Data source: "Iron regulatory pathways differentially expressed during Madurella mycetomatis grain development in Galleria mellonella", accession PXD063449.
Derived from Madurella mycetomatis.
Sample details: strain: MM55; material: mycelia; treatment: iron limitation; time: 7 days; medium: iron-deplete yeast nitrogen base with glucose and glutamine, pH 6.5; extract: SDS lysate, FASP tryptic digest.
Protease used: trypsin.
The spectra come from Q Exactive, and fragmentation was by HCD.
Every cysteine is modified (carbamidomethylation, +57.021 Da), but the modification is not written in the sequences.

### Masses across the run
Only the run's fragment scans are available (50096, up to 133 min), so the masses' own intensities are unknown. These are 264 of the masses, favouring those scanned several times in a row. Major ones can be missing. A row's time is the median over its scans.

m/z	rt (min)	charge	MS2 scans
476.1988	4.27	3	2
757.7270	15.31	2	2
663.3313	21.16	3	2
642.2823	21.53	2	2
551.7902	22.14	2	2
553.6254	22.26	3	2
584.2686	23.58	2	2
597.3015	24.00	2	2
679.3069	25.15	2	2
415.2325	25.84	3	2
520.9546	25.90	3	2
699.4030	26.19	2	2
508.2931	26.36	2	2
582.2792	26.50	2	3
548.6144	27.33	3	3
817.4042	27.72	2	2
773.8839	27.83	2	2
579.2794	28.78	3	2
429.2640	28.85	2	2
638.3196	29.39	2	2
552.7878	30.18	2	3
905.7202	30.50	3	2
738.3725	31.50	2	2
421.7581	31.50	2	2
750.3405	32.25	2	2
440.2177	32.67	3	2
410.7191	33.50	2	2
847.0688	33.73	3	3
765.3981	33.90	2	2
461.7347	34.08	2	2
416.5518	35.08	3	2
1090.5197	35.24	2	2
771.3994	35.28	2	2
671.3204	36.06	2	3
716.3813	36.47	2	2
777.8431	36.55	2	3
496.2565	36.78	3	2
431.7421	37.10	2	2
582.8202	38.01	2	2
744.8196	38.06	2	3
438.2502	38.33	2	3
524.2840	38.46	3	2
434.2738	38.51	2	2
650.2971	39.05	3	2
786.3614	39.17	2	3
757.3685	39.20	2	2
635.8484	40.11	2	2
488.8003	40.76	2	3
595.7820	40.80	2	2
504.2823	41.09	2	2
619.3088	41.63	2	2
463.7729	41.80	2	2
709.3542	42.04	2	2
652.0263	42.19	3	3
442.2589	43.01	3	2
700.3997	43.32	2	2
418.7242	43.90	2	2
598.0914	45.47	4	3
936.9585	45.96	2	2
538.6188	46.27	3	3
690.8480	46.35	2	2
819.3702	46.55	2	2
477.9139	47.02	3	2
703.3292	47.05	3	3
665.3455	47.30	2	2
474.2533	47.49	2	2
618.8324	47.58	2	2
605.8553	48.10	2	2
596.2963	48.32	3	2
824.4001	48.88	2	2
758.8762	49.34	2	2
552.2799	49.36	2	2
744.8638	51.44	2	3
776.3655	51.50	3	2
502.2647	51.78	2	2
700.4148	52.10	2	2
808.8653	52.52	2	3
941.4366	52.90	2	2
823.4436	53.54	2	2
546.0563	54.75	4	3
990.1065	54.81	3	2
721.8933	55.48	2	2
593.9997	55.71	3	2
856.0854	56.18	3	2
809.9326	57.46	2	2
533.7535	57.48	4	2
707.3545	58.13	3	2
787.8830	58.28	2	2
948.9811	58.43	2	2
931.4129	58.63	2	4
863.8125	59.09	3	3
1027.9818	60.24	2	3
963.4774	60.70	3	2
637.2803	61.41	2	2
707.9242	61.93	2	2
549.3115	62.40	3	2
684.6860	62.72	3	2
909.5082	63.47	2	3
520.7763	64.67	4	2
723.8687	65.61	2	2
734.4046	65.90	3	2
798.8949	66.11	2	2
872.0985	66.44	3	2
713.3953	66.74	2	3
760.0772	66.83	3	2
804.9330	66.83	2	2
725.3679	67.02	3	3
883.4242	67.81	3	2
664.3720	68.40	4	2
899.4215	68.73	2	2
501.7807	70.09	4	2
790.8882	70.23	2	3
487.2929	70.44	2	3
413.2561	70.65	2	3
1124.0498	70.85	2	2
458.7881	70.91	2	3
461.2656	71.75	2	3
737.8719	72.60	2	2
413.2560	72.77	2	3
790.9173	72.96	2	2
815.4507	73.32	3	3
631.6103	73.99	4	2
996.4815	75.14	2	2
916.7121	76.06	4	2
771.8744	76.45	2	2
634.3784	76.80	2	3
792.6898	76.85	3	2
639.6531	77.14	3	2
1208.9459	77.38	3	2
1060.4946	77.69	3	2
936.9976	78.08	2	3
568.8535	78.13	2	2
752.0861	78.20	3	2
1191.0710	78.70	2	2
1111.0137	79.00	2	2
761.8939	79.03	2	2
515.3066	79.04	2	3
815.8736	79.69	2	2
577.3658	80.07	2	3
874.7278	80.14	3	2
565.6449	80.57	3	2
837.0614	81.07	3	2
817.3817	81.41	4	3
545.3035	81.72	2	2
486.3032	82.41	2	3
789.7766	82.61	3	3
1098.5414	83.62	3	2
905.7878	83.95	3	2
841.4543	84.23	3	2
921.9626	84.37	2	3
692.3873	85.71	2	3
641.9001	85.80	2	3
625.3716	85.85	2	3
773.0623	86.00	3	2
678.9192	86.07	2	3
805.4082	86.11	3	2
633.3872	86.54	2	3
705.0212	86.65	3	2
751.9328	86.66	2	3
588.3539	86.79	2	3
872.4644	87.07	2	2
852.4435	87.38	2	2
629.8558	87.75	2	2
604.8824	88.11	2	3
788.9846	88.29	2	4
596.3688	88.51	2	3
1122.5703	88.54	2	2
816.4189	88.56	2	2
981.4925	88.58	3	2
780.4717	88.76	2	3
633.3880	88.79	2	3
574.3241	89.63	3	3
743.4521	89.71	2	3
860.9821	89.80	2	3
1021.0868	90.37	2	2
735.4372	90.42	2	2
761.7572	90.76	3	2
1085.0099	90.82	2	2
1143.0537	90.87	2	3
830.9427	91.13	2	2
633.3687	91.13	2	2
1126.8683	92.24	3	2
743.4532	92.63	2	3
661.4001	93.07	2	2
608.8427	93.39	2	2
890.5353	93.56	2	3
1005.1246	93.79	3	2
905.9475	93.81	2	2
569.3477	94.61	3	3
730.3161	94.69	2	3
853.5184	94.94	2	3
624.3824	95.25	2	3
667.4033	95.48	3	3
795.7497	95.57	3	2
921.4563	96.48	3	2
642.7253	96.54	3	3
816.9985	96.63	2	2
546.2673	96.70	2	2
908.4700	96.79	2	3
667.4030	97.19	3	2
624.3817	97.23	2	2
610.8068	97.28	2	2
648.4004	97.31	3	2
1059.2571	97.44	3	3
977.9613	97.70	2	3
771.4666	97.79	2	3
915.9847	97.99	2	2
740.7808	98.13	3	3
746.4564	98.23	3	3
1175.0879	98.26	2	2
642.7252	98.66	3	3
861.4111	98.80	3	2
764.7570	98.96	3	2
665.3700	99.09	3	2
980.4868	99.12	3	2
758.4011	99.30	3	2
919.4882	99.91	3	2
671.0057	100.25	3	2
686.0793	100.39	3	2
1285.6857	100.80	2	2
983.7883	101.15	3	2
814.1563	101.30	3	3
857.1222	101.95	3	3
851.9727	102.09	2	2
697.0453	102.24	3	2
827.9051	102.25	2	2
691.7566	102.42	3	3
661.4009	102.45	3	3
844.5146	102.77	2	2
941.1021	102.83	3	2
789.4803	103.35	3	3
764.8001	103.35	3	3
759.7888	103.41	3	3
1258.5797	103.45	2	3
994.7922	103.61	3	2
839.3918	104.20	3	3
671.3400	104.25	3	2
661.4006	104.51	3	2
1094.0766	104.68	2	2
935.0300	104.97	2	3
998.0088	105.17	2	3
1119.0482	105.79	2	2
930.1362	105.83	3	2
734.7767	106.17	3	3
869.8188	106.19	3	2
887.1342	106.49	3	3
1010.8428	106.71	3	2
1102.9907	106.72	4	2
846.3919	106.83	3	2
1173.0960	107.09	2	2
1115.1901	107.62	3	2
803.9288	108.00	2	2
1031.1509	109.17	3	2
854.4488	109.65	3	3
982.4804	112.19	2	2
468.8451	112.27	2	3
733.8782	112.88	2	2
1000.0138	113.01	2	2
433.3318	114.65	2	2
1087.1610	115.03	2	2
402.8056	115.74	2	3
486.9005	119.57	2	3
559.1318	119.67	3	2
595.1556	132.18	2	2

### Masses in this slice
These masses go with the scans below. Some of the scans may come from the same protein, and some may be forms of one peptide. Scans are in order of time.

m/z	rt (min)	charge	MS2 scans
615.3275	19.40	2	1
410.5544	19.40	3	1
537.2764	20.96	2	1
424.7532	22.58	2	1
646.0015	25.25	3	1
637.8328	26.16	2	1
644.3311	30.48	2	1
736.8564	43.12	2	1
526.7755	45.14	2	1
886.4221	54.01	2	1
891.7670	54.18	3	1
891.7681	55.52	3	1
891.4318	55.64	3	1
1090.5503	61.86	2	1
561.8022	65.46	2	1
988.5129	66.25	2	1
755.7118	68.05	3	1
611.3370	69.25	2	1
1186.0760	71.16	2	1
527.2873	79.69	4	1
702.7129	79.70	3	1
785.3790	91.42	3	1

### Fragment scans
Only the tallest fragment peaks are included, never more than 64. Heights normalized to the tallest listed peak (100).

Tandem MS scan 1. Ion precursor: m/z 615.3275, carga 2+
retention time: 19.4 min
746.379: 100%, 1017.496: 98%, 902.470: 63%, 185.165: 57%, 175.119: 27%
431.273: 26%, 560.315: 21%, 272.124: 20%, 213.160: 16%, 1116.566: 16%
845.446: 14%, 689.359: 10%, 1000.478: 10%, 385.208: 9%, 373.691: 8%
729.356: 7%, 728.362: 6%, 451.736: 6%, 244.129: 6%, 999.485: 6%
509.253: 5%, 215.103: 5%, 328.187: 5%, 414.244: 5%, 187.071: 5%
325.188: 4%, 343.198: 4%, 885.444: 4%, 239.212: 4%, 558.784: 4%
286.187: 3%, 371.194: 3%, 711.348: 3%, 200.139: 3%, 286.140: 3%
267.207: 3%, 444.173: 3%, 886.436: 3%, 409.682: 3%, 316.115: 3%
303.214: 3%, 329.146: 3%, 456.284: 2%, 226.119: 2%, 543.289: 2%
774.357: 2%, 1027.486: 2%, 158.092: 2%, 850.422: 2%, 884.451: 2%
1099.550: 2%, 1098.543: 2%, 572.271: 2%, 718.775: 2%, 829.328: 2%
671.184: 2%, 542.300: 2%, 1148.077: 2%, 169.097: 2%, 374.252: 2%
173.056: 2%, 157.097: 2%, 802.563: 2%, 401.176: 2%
ID: IVDGVGEEGAKR
Match probability: 0.99
Source protein: Phosphotransferase (MMYC01_203869, A0A175W7P0)
Assigned peaks:
157.097	int. GV
158.092	y1-NH3
173.056	int. DG
175.119	y1
185.165	a2
187.071	int. GE
200.139	int. AK
213.160	b2
215.103	int. VD
272.124	int. VDG
286.140	int. VGE
286.187	y2-NH3
303.214	y2
316.115	int. GEE
328.187	b3
329.146	int. DGVG
371.194	int. VDGV
373.691	y7++
374.252	y3
385.208	b4
414.244	y4-NH3
431.273	y4
451.736	y9++
509.253	y10++
542.300	y5-H2O
543.289	y5-NH3
558.784	y11++
560.315	y5
689.359	y6
728.362	y7-H2O
729.356	y7-NH3
746.379	y7
845.446	y8
884.451	y9-H2O
885.444	y9-NH3
902.470	y9
999.485	y10-H2O
1000.478	y10-NH3
1017.496	y10
1116.566	y11

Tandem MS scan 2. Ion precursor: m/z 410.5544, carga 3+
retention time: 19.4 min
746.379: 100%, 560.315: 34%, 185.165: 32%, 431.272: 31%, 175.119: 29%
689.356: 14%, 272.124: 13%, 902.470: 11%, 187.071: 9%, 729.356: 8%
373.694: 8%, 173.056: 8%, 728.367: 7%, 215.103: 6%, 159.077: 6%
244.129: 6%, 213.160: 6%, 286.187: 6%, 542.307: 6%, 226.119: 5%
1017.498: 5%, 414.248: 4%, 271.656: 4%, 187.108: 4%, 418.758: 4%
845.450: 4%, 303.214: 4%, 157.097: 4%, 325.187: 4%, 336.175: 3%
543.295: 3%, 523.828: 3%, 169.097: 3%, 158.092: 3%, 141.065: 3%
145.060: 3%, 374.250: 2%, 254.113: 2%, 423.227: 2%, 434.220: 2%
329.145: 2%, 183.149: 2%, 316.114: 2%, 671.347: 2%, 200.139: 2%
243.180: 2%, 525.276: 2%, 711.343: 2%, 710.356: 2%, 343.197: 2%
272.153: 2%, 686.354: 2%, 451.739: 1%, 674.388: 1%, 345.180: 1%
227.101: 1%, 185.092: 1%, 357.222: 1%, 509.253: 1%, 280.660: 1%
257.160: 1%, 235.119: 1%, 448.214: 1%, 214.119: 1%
The same neutral mass as scan 1, in a different charge state and at about the same time. Shared peaks include that scan's y6, y7, y7++, y8, y9, y9++, y10 and y10++.
ID: IVDGVGEEGAKR
Match probability: 0.99
Source protein: Phosphotransferase (MMYC01_203869, A0A175W7P0)
Assigned peaks:
145.060	int. DG-CO
157.097	int. GV
158.092	y1-NH3
159.077	int. GE-CO
173.056	int. DG
175.119	y1
185.165	a2
187.071	int. GE
187.108	int. VD-CO
200.139	int. AK
213.160	b2
214.119	int. GVG
215.103	int. VD
257.160	int. GAK
271.656	y5-H2O++
272.124	int. VDG
280.660	y5++
286.187	y2-NH3
303.214	y2
316.114	int. GEE
329.145	int. DGVG
336.175	y6-H2O++
345.180	y6++
357.222	y3-NH3
373.694	y7++
374.250	y3
414.248	y4-NH3
423.227	y8++
431.272	y4
451.739	y9++
509.253	y10++
542.307	y5-H2O
543.295	y5-NH3
560.315	y5
671.347	y6-H2O
689.356	y6
728.367	y7-H2O
729.356	y7-NH3
746.379	y7
845.450	y8
902.470	y9
1017.498	y10

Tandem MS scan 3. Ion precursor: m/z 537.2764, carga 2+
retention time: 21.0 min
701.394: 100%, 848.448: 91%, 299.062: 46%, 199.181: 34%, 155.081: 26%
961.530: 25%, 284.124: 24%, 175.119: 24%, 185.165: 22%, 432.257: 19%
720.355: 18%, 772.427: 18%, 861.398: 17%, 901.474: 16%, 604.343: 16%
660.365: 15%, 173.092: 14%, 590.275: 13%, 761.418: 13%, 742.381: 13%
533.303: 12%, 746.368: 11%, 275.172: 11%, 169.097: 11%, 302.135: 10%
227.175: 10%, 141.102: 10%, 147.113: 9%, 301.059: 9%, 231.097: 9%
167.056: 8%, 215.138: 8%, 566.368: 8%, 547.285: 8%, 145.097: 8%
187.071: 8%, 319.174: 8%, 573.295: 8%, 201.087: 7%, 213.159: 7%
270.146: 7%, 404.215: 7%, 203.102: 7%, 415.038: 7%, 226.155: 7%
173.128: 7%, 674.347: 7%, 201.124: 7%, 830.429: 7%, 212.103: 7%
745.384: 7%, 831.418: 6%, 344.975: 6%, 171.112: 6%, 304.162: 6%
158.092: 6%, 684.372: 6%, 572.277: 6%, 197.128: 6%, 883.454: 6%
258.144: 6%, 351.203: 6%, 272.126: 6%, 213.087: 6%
Relative to scan 1, the neutral mass is about 156.10 Da lighter. Recurring here: that scan's b2. Moved by the same mass: that scan's y2 to 147.113 (y1 here), y4 to 275.172 (y3 here), y5 to 404.215 (y4 here), y7 to 590.275 (y6 here), y9 to 746.368 (y8 here).
ID: IVDGVGEEGAK
Match probability: 0.90
Source protein: Phosphotransferase (MMYC01_203869, A0A175W7P0)
Assigned peaks:
147.113	y1
185.165	a2
201.124	y2-NH3
213.159	b2
258.144	y3-NH3
275.172	y3
404.215	y4
590.275	y6
746.368	y8
861.398	y9

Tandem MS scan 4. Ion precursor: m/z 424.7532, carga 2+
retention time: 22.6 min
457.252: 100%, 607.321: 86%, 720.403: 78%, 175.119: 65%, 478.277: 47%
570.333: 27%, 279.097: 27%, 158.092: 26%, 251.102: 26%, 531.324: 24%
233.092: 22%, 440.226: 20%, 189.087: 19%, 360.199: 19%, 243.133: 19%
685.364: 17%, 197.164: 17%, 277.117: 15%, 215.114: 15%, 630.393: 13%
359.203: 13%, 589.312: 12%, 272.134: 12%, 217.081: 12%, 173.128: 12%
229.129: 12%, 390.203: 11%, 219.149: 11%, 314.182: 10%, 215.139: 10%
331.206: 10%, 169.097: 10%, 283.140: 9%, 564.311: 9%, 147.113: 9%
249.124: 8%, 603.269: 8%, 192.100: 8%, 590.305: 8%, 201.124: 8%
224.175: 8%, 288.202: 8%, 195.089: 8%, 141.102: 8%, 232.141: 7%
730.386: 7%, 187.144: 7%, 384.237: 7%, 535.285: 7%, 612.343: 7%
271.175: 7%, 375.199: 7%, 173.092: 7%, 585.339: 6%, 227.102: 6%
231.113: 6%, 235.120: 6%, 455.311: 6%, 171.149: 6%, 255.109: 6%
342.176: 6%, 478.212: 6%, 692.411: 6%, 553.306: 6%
ID: GVKEFLR
Match probability: 0.60
Source protein: Phosphotransferase (MMYC01_203869, A0A175W7P0), if the peptide is right
Assigned peaks:
158.092	y1-NH3
175.119	y1
271.175	y2-NH3
288.202	y2
564.311	y4
692.411	y5

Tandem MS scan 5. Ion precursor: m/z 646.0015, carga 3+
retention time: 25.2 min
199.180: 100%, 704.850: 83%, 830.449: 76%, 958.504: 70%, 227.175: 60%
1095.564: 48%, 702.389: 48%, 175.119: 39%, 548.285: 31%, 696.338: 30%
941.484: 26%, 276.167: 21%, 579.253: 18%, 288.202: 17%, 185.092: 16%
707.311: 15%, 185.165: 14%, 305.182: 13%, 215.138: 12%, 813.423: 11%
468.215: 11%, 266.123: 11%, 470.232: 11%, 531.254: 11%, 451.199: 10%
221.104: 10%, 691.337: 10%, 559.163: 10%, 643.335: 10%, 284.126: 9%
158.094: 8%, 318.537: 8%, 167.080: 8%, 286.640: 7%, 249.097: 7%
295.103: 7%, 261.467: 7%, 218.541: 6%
ID: LLVSDPSEHQQGQQLTR
Match probability: 0.99
Source protein: ABC transporter F family member 3 (MMYC01_208705, A0A175VU68)
Assigned peaks:
158.094	y1-NH3
167.080	int. PS-H2O
175.119	y1
185.092	int. PS
199.180	a2
215.138	int. LT
227.175	b2
266.123	int. HQ
276.167	y2
548.285	y9++
579.253	int. PSEHQ
696.338	y12-NH3++
702.389	y6
704.850	y12++
707.311	int. PSEHQQ
813.423	y7-NH3
830.449	y7
941.484	y8-NH3
958.504	y8
1095.564	y9

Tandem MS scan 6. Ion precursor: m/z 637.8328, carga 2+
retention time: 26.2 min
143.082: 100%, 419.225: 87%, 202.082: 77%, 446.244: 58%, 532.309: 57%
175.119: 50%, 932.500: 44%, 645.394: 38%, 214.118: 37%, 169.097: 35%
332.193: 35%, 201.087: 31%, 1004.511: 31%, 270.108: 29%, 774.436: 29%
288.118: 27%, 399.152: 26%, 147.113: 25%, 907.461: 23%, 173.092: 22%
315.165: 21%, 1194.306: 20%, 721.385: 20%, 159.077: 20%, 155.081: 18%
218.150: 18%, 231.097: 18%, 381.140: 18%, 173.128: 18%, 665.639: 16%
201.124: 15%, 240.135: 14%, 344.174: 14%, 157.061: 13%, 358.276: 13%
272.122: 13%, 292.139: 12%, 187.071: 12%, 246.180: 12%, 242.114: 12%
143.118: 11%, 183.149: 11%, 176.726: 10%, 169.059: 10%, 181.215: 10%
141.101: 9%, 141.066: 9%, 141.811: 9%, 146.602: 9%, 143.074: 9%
ID: AAAEGTEILSNAK
Match probability: 0.99
Source protein: ABC transporter F family member 3 (MMYC01_208705, A0A175VU68)
Assigned peaks:
143.082	b2
147.113	y1
201.124	y2-NH3
214.118	b3
218.150	y2
270.108	int. EGT-H2O
272.122	int. AAE
288.118	int. EGT
315.165	y3-NH3
332.193	y3
419.225	y4
532.309	y5
645.394	y6
774.436	y7
932.500	y9

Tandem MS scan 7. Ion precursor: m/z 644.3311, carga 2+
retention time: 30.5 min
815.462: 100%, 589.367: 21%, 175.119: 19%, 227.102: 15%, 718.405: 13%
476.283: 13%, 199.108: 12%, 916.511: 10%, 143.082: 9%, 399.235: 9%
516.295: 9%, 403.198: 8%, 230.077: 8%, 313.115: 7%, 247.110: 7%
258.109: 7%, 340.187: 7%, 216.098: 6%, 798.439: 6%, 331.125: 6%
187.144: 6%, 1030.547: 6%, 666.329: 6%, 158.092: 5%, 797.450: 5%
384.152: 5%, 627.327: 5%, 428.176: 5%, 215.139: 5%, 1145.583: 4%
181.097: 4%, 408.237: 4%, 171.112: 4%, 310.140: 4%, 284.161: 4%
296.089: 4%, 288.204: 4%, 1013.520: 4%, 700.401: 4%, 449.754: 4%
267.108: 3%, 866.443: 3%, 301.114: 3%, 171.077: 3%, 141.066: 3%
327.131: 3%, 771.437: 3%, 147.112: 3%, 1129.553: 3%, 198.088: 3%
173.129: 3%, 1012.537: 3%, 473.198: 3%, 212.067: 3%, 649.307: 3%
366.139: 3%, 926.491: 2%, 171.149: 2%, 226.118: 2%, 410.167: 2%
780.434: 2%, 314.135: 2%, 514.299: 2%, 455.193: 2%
ID: AADNTPELSTLR
Match probability: 0.99
Source protein: Phosphotransferase (MMYC01_203869, A0A175W7P0)
Assigned peaks:
143.082	b2
158.092	y1-NH3
171.112	int. TP-CO
175.119	y1
181.097	int. TP-H2O
187.144	int. TL-CO
198.088	int. NT-H2O
199.108	int. TP
215.139	int. TL
216.098	int. NT
227.102	int. PE
230.077	int. DN
258.109	b3
288.204	y2
301.114	int. ADN
313.115	int. DNT-H2O
331.125	int. DNT
340.187	int. PEL
408.237	y7++
428.176	int. DNTP
449.754	y8-H2O++
455.193	b5-H2O
473.198	b5
476.283	y4
589.367	y5
700.401	y6-H2O
718.405	y6
797.450	y7-H2O
798.439	y7-NH3
815.462	y7
916.511	y8
1012.537	y9-H2O
1013.520	y9-NH3
1030.547	y9
1145.583	y10

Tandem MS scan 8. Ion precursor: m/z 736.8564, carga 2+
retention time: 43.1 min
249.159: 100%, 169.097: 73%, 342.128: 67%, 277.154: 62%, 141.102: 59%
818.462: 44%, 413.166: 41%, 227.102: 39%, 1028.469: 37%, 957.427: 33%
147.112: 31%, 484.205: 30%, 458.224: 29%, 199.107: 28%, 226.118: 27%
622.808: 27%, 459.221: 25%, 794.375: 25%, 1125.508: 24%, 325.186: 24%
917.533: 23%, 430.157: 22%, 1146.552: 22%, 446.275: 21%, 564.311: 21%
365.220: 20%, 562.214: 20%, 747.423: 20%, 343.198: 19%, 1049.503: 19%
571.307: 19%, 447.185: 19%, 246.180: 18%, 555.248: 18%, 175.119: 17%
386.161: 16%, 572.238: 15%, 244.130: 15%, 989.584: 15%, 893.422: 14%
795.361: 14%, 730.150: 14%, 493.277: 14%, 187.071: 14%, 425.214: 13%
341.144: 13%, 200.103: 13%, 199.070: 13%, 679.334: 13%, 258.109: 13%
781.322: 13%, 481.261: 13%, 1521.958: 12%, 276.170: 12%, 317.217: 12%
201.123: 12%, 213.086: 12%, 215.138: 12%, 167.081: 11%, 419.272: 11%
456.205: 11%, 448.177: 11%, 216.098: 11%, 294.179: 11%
ID: IYAPAYDDAQAFK
Match probability: 0.99
Source protein: Phosphotransferase (MMYC01_203869, A0A175W7P0)
Assigned peaks:
147.112	y1
249.159	a2
276.170	y2-H2O
277.154	b2
294.179	y2
365.220	y3
430.157	int. DDAQ
447.185	int. PAYD
493.277	y4
562.214	int. PAYDD
564.311	y5
679.334	b6
794.375	b7
957.427	y8
1028.469	y9
1125.508	y10

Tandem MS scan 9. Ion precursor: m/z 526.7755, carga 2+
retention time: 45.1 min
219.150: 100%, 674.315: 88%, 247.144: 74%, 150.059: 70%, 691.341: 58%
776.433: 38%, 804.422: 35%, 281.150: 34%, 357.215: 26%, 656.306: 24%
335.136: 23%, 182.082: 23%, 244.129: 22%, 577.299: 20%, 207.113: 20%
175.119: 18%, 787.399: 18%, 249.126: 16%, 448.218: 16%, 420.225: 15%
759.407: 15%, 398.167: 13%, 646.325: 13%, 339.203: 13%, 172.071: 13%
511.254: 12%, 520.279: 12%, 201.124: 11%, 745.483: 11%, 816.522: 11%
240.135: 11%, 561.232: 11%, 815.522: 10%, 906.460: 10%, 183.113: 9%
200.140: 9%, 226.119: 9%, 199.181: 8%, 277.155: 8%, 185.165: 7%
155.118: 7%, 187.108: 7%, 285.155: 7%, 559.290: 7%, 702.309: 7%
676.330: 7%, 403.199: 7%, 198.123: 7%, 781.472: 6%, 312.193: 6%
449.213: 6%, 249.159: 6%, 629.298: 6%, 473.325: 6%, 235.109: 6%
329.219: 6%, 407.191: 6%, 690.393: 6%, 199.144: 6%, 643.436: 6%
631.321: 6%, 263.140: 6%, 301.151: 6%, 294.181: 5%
ID: unidentified

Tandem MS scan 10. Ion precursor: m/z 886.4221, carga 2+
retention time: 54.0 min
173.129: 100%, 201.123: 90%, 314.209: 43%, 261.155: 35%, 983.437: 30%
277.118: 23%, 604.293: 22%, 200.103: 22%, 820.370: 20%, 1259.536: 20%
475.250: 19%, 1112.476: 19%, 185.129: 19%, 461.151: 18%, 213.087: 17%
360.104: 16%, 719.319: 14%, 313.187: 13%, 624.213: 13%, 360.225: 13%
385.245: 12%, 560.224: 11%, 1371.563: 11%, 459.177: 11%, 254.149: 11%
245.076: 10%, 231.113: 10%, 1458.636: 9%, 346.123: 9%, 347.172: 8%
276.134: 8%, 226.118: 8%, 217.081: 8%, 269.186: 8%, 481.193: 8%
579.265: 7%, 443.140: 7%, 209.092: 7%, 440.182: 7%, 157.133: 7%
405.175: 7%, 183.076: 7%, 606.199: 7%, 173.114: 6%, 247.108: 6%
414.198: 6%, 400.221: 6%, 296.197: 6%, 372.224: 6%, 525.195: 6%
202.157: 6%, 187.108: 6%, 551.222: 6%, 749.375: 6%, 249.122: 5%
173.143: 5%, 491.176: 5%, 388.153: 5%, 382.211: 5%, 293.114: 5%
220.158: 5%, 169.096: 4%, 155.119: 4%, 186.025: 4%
ID: SIIAQFEYTDEDVNK
Match probability: 0.99
Source protein: Phosphotransferase (MMYC01_203869, A0A175W7P0)
Assigned peaks:
157.133	int. IA-CO
173.129	a2
185.129	int. IA
200.103	int. AQ
201.123	b2
217.081	int. TD
245.076	int. DE
249.122	int. FE-CO
261.155	y2
276.134	int. QF
277.118	int. FE
293.114	int. EY
296.197	b3-H2O
313.187	int. IAQ
314.209	b3
346.123	int. TDE
347.172	int. AQF
360.104	int. DED
360.225	y3
385.245	b4
405.175	int. QFE
440.182	int. FEY
461.151	int. TDED
475.250	y4
604.293	y5
719.319	y6
820.370	y7
983.437	y8
1112.476	y9
1259.536	y10
1458.636	y12

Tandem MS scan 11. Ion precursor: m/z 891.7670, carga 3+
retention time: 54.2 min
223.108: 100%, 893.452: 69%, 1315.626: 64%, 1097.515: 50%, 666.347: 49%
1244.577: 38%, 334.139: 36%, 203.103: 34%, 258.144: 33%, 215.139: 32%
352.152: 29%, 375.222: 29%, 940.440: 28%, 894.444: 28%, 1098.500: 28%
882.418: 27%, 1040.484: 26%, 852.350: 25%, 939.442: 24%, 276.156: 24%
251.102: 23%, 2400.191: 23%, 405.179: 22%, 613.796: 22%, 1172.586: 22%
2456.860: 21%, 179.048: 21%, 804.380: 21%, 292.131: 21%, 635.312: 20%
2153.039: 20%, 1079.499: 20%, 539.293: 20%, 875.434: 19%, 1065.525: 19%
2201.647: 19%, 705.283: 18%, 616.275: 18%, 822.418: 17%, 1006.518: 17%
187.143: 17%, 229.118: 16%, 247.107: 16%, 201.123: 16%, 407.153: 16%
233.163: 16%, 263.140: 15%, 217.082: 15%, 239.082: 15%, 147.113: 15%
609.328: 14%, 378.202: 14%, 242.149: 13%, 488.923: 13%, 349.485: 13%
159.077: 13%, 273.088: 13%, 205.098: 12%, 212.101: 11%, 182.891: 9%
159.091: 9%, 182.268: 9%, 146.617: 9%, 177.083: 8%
ID: SYTAPGTHGTTLGAIFGTGTN[Deamidated]GAYVEK picked at isotope +1
Match probability: 0.90
Source protein: Phosphotransferase (MMYC01_203869, A0A175W7P0)
Assigned peaks:
147.113	y1
159.077	int. GT
187.143	int. TL-CO
201.123	int. VE-CO
203.103	int. TT
205.098	int. FG
215.139	int. TL
217.082	int. TN[Deamidated]
223.108	a2
229.118	int. VE
242.149	int. LGA
251.102	b2
258.144	y2-H2O
263.140	int. YV
276.156	y2
292.131	int. GAY
334.139	b3-H2O
352.152	b3
375.222	y3
405.179	b4-H2O
407.153	int. N[Deamidated]GAY
609.328	y5
613.796	b13-H2O++
666.347	y6
882.418	y8
939.442	y9
940.440	y9 iso1
1040.484	y10
1079.499	y11-H2O
1097.515	y11
1244.577	b13
1315.626	b14
2153.039	y22

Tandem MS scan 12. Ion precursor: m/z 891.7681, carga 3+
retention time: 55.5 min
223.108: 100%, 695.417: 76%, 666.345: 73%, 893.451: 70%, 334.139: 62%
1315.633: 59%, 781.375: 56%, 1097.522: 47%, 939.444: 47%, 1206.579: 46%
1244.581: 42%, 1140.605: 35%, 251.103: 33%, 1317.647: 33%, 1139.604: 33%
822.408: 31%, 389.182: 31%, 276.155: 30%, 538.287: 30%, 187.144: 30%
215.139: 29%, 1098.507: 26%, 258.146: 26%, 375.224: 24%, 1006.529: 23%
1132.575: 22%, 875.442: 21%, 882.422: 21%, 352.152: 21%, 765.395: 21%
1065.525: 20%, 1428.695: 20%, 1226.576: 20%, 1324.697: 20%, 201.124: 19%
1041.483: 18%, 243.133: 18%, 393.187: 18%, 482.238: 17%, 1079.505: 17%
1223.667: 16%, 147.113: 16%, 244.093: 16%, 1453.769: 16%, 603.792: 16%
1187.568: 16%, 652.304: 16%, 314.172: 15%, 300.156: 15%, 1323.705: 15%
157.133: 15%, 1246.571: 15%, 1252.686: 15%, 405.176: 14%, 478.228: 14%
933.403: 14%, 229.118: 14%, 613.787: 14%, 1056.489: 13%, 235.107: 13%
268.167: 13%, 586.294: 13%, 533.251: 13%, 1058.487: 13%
ID: SYTAPGTHGTTLGAIFGTGTN[Deamidated]GAYVEK picked at isotope +1
Match probability: 0.90
Source protein: Phosphotransferase (MMYC01_203869, A0A175W7P0)
Assigned peaks:
147.113	y1
187.144	int. TL-CO
201.124	int. VE-CO
215.139	int. TL
223.108	a2
229.118	int. VE
235.107	int. AY
244.093	int. N[Deamidated]GA
251.103	b2
258.146	y2-H2O
276.155	y2
334.139	b3-H2O
352.152	b3
375.224	y3
393.187	int. PGTH
405.176	b4-H2O
538.287	y4
613.787	b13-H2O++
666.345	y6
781.375	y7
882.422	y8
939.444	y9
1056.489	b11-H2O
1079.505	y11-H2O
1097.522	y11
1187.568	b12
1226.576	b13-H2O
1244.581	b13
1315.633	b14
1428.695	b15

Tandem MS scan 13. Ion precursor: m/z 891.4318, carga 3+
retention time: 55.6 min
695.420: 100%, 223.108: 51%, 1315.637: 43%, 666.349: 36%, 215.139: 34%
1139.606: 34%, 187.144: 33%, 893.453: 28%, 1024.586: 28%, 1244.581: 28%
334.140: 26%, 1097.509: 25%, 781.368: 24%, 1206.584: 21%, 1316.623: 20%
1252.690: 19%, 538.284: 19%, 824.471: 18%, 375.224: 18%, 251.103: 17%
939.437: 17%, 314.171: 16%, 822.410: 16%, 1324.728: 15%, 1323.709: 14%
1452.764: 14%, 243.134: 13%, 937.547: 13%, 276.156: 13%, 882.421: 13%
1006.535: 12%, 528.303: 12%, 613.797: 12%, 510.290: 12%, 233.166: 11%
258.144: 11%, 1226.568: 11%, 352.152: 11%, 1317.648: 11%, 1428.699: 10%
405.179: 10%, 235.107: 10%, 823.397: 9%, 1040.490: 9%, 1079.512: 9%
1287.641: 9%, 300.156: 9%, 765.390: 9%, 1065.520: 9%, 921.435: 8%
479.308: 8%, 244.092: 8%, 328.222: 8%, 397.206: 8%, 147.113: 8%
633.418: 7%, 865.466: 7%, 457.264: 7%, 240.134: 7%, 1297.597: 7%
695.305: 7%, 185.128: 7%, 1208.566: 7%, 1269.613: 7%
ID: SYTAPGTHGTTLGAIFGTGTN[Deamidated]GAYVEK
Match probability: 0.99
Source protein: Phosphotransferase (MMYC01_203869, A0A175W7P0)
Assigned peaks:
147.113	y1
185.128	int. AI
187.144	int. TL-CO
215.139	int. TL
223.108	a2
235.107	int. AY
244.092	int. N[Deamidated]GA
251.103	b2
258.144	y2-H2O
276.156	y2
334.140	b3-H2O
352.152	b3
375.224	y3
405.179	b4-H2O
538.284	y4
613.797	b13-H2O++
666.349	y6
781.368	y7
882.421	y8
921.435	y9-H2O
939.437	y9
1040.490	y10
1079.512	y11-H2O
1097.509	y11
1226.568	b13-H2O
1244.581	b13
1287.641	a14
1297.597	b14-H2O
1315.637	b14
1428.699	b15

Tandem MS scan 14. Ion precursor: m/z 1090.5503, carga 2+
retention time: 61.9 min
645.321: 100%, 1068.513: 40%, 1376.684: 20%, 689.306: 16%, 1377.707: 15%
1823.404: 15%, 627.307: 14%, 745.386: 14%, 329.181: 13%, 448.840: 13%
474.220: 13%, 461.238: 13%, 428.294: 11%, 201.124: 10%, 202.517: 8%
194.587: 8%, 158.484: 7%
ID: DGTSLSQIPTYVTAVPNGTEK picked at isotope +2
Match probability: 0.60
Source protein: Phosphotransferase (MMYC01_203869, A0A175W7P0), if the peptide is right
Assigned peaks:
201.124	int. SL
329.181	int. LSQ
461.238	int. PTYV
474.220	b5
627.307	y6-H2O
645.321	y6
689.306	b7
745.386	y14++
1376.684	y13

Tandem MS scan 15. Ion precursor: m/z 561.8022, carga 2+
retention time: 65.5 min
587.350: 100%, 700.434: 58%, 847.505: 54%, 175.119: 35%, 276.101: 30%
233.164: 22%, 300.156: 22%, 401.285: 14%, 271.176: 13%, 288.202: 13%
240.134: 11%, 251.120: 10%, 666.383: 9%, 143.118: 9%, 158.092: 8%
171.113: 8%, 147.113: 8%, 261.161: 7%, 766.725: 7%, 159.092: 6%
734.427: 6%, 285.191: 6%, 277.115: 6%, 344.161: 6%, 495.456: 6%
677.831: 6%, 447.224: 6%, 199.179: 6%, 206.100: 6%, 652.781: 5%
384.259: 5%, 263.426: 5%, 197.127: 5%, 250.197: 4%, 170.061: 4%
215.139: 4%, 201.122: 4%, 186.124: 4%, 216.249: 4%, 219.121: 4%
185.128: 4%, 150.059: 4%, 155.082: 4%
ID: SGMFLGEILR
Match probability: 0.99
Source protein: Phosphotransferase (MMYC01_203869, A0A175W7P0)
Assigned peaks:
143.118	int. LG-CO
158.092	y1-NH3
171.113	int. LG
175.119	y1
233.164	int. FL-CO
261.161	int. FL
271.176	y2-NH3
276.101	b3
288.202	y2
300.156	int. LGE
384.259	y3-NH3
401.285	y3
447.224	int. FLGE
587.350	y5
700.434	y6
847.505	y7

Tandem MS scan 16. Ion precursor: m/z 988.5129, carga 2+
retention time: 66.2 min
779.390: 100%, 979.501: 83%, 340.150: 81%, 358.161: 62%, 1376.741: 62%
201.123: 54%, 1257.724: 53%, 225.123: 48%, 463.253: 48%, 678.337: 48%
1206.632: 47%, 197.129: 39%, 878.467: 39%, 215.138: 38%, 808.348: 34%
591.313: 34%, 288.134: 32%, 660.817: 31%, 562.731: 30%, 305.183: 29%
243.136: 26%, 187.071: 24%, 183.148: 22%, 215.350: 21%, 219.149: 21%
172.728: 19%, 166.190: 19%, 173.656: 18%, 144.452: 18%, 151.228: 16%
ID: ELDIEGLNITVTSGAGTTGK
Match probability: 0.99
Source protein: ABC transporter F family member 3 (MMYC01_208705, A0A175VU68)
Assigned peaks:
187.071	int. EG
201.123	int. TV
215.138	a2
225.123	b2-H2O
243.136	b2
305.183	y3
340.150	b3-H2O
358.161	b3
463.253	y5
591.313	y7
678.337	y8
779.390	y9
878.467	y10
979.501	y11
1206.632	y13
1376.741	y15

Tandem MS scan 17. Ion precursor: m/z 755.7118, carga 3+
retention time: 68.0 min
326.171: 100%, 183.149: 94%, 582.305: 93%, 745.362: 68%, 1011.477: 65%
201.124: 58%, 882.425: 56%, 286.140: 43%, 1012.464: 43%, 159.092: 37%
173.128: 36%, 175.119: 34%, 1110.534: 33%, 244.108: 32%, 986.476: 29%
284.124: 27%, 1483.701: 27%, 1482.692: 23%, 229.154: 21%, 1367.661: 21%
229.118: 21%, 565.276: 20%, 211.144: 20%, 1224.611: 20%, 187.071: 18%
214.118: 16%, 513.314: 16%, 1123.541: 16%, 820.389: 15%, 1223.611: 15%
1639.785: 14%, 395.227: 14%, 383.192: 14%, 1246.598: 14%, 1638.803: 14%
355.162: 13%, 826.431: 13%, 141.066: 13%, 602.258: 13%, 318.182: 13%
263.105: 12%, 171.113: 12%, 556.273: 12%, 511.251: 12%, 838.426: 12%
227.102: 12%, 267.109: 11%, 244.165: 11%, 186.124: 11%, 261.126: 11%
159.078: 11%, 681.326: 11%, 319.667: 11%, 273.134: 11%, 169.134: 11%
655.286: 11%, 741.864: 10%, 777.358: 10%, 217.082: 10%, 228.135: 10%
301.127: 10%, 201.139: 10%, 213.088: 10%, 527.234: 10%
ID: GEPIDIGVDGSLVEHYPYFR picked at isotope +2
Match probability: 0.90
Source protein: Phosphotransferase (MMYC01_203869, A0A175W7P0)
Assigned peaks:
159.078	a2
175.119	y1
187.071	b2
284.124	b3
286.140	int. DIG
326.171	int. PID
565.276	y4-NH3
582.305	y4
741.864	y12++
745.362	y5
882.425	y6
1011.477	y7
1110.534	y8
1223.611	y9
1224.611	y9 iso1
1367.661	y11
1482.692	y12
1483.701	y12 iso1
1638.803	y14

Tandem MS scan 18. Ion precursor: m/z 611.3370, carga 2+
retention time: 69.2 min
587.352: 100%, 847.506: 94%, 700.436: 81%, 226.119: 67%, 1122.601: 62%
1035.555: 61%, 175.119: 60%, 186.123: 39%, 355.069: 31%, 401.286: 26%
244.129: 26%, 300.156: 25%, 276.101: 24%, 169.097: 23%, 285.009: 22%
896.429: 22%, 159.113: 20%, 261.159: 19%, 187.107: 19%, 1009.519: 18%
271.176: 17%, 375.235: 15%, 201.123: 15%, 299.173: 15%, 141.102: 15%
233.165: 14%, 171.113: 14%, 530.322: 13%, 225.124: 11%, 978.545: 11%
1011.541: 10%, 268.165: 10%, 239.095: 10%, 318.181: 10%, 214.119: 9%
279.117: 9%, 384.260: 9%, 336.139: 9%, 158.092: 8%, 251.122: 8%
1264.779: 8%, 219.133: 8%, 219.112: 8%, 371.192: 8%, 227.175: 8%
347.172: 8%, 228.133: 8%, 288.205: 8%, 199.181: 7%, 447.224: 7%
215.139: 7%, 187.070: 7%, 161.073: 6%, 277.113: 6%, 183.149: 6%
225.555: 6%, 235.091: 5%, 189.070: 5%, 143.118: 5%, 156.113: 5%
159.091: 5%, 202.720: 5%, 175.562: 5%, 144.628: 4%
Relative to scan 15, this peptide measures about 99.07 Da heavier. Recurring here: scan 15's y1, y2, y3, y5, y6 and y7.
ID: VSGMFLGEILR
Match probability: 0.99
Source protein: Phosphotransferase (MMYC01_203869, A0A175W7P0)
Assigned peaks:
143.118	int. LG-CO
158.092	y1-NH3
159.113	a2
161.073	int. GM-CO
169.097	b2-H2O
171.113	int. LG
175.119	y1
187.070	int. GE
187.107	b2
189.070	int. GM
199.181	int. IL-CO
226.119	b3-H2O
227.175	int. IL
233.165	int. FL-CO
244.129	b3
251.122	int. MF-CO
261.159	int. FL
271.176	y2-NH3
276.101	int. SGM
279.117	int. MF
288.205	y2
300.156	int. LGE
318.181	int. FLG
336.139	int. GMF
384.260	y3-NH3
401.286	y3
447.224	int. FLGE
530.322	y4
587.352	y5
700.436	y6
847.506	y7
978.545	y8
1035.555	y9
1122.601	y10

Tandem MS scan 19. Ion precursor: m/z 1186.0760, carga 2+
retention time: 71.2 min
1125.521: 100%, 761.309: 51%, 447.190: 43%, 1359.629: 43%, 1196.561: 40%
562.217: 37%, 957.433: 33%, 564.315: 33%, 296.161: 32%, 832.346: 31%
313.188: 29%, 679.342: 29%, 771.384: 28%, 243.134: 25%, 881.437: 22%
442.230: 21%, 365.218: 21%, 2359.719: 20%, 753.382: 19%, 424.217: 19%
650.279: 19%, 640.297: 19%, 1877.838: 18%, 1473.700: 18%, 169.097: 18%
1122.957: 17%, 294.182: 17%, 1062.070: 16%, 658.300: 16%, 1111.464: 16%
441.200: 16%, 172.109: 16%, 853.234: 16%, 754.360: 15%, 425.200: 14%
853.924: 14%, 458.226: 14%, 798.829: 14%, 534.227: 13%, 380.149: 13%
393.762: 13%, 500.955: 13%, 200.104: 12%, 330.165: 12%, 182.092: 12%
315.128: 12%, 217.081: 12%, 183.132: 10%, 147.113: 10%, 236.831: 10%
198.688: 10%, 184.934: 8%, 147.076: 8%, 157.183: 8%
Against scan 8, this peptide measures about 898.44 Da heavier. Recurring here: scan 8's y1, y2, y3, y5, y8 and y10.
ID: QALESELQIYAPAYDDAQAFK
Match probability: 0.99
Source protein: Phosphotransferase (MMYC01_203869, A0A175W7P0)
Assigned peaks:
147.113	y1
169.097	int. AP
172.109	a2
182.092	b2-H2O
200.104	b2
217.081	int. ES
243.134	int. LE
294.182	y2
296.161	b3-NH3
313.188	b3
330.165	int. LES
365.218	y3
424.217	b4-H2O
425.200	b4-NH3
442.230	b4
447.190	int. PAYD
458.226	int. SELQ
562.217	int. PAYDD
564.315	y5
640.297	b6-H2O
658.300	b6
679.342	y6
753.382	b7-H2O
754.360	b7-NH3
771.384	b7
881.437	b8-H2O
957.433	y8
1125.521	y10
1196.561	y11
1359.629	y12

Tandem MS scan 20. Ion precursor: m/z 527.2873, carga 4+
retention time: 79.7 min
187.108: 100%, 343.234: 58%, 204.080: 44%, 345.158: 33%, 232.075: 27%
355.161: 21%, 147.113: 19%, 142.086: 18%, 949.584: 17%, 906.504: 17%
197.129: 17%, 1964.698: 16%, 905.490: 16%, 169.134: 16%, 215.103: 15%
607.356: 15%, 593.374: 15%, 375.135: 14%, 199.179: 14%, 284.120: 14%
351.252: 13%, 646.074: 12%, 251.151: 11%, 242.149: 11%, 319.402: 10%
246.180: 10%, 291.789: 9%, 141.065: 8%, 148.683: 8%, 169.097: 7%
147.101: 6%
ID: DVCALLQDEIDKLHLPVK
Match probability: 0.90
Source protein: Phosphotransferase (MMYC01_203869, A0A175W7P0)
Assigned peaks:
147.113	y1
169.134	int. PV-CO
187.108	a2
197.129	int. PV
204.080	int. CA-CO
215.103	b2
232.075	int. CA
242.149	int. LQ
246.180	y2
251.151	int. LH
343.234	y3
345.158	int. CAL
375.135	b3
593.374	y5
949.584	y8

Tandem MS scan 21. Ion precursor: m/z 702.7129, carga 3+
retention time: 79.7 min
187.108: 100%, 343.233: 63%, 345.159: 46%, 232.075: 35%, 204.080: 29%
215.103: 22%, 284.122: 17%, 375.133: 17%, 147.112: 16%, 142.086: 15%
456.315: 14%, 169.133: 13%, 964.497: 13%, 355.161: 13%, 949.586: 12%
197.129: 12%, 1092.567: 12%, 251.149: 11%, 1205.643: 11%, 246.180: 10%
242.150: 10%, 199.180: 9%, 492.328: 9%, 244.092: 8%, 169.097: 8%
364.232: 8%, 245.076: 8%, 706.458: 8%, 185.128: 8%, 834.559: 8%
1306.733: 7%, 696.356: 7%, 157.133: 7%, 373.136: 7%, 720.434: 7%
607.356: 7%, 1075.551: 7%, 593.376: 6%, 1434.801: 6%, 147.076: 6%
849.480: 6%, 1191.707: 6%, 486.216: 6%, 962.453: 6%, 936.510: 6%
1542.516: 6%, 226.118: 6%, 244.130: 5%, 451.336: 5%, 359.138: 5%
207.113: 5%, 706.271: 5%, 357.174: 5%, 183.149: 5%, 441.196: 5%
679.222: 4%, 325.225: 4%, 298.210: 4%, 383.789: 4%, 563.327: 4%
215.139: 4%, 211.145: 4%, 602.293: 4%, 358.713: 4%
The same neutral mass as scan 20, at another charge and at about the same time. Recurring here: scan 20's b2, b3, y1, y2, y3, y5 and y8.
ID: DVCALLQDEIDKLHLPVK
Match probability: 0.99
Source protein: Phosphotransferase (MMYC01_203869, A0A175W7P0)
Assigned peaks:
147.112	y1
187.108	a2
215.103	b2
246.180	y2
298.210	int. ALL
325.225	y3-H2O
343.233	y3
345.159	int. CAL
357.174	int. LQD
364.232	int. LHL
373.136	int. QDE
375.133	b3
456.315	y4
486.216	int. LQDE
492.328	int. KLHL
593.376	y5
706.458	y6
834.559	y7
949.586	y8
1191.707	y10
1306.733	y11
1434.801	y12

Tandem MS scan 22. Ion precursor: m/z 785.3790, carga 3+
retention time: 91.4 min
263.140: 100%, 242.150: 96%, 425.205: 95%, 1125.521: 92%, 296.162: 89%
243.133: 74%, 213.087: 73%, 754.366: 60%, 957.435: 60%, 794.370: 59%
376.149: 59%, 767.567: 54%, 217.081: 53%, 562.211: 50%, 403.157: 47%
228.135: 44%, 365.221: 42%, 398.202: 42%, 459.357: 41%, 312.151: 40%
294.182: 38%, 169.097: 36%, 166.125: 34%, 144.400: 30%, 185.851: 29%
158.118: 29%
Against scan 19, this peptide measures about 17.02 Da lighter. Recurring here: scan 19's y2, y3, y8 and y10. Moved by the same mass: that scan's b3 to 296.162, b4 to 425.205, b7 to 754.366.
ID: [Gln->pyro-Glu]-QALESELQIYAPAYDDAQAFK
Match probability: 0.90
Source protein: Phosphotransferase (MMYC01_203869, A0A175W7P0)
Assigned peaks:
294.182	y2
296.162	b3
365.221	y3
425.205	b4
754.366	b7
794.370	y7
957.435	y8
1125.521	y10

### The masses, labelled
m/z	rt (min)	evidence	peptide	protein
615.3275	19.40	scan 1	IVDGVGEEGAKR	Phosphotransferase (A0A175W7P0)
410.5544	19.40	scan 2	IVDGVGEEGAKR	Phosphotransferase (A0A175W7P0)
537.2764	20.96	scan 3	IVDGVGEEGAK	Phosphotransferase (A0A175W7P0)
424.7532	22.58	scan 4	GVKEFLR (uncertain)	Phosphotransferase (A0A175W7P0), if the peptide is right
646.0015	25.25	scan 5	LLVSDPSEHQQGQQLTR	ABC transporter F family member 3 (A0A175VU68)
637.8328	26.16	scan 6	AAAEGTEILSNAK	ABC transporter F family member 3 (A0A175VU68)
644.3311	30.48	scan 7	AADNTPELSTLR	Phosphotransferase (A0A175W7P0)
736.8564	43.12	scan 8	IYAPAYDDAQAFK	Phosphotransferase (A0A175W7P0)
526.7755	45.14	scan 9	unlabelled	-
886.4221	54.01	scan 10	SIIAQFEYTDEDVNK	Phosphotransferase (A0A175W7P0)
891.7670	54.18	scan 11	SYTAPGTHGTTLGAIFGTGTN[Deamidated]GAYVEK picked at isotope +1	Phosphotransferase (A0A175W7P0)
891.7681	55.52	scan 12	SYTAPGTHGTTLGAIFGTGTN[Deamidated]GAYVEK picked at isotope +1	Phosphotransferase (A0A175W7P0)
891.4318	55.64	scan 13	SYTAPGTHGTTLGAIFGTGTN[Deamidated]GAYVEK	Phosphotransferase (A0A175W7P0)
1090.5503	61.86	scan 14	DGTSLSQIPTYVTAVPNGTEK picked at isotope +2 (uncertain)	Phosphotransferase (A0A175W7P0), if the peptide is right
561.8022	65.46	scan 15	SGMFLGEILR	Phosphotransferase (A0A175W7P0)
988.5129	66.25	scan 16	ELDIEGLNITVTSGAGTTGK	ABC transporter F family member 3 (A0A175VU68)
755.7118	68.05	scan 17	GEPIDIGVDGSLVEHYPYFR picked at isotope +2	Phosphotransferase (A0A175W7P0)
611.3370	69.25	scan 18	VSGMFLGEILR	Phosphotransferase (A0A175W7P0)
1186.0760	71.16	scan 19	QALESELQIYAPAYDDAQAFK	Phosphotransferase (A0A175W7P0)
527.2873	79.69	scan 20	DVCALLQDEIDKLHLPVK	Phosphotransferase (A0A175W7P0)
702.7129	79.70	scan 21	DVCALLQDEIDKLHLPVK	Phosphotransferase (A0A175W7P0)
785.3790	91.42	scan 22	[Gln->pyro-Glu]-QALESELQIYAPAYDDAQAFK	Phosphotransferase (A0A175W7P0)

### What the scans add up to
- Scans 1, 2, 3, 7, 8, 10, 11, 12, 13, 15, 17, 18, 19, 20, 21 and 22: 11 peptides of Phosphotransferase (MMYC01_203869, A0A175W7P0). These scans cover residues 9-23, 185-202, 218-244, 304-314, 366-398, 433-452 and 461-472 of its 504 residues. Scans 4 and 14 may belong here too.
- Scans 5, 6 and 16: 3 peptides of ABC transporter F family member 3 (MMYC01_208705, A0A175VU68). These scans cover residues 30-49, 56-68 and 539-555 of its 746 residues.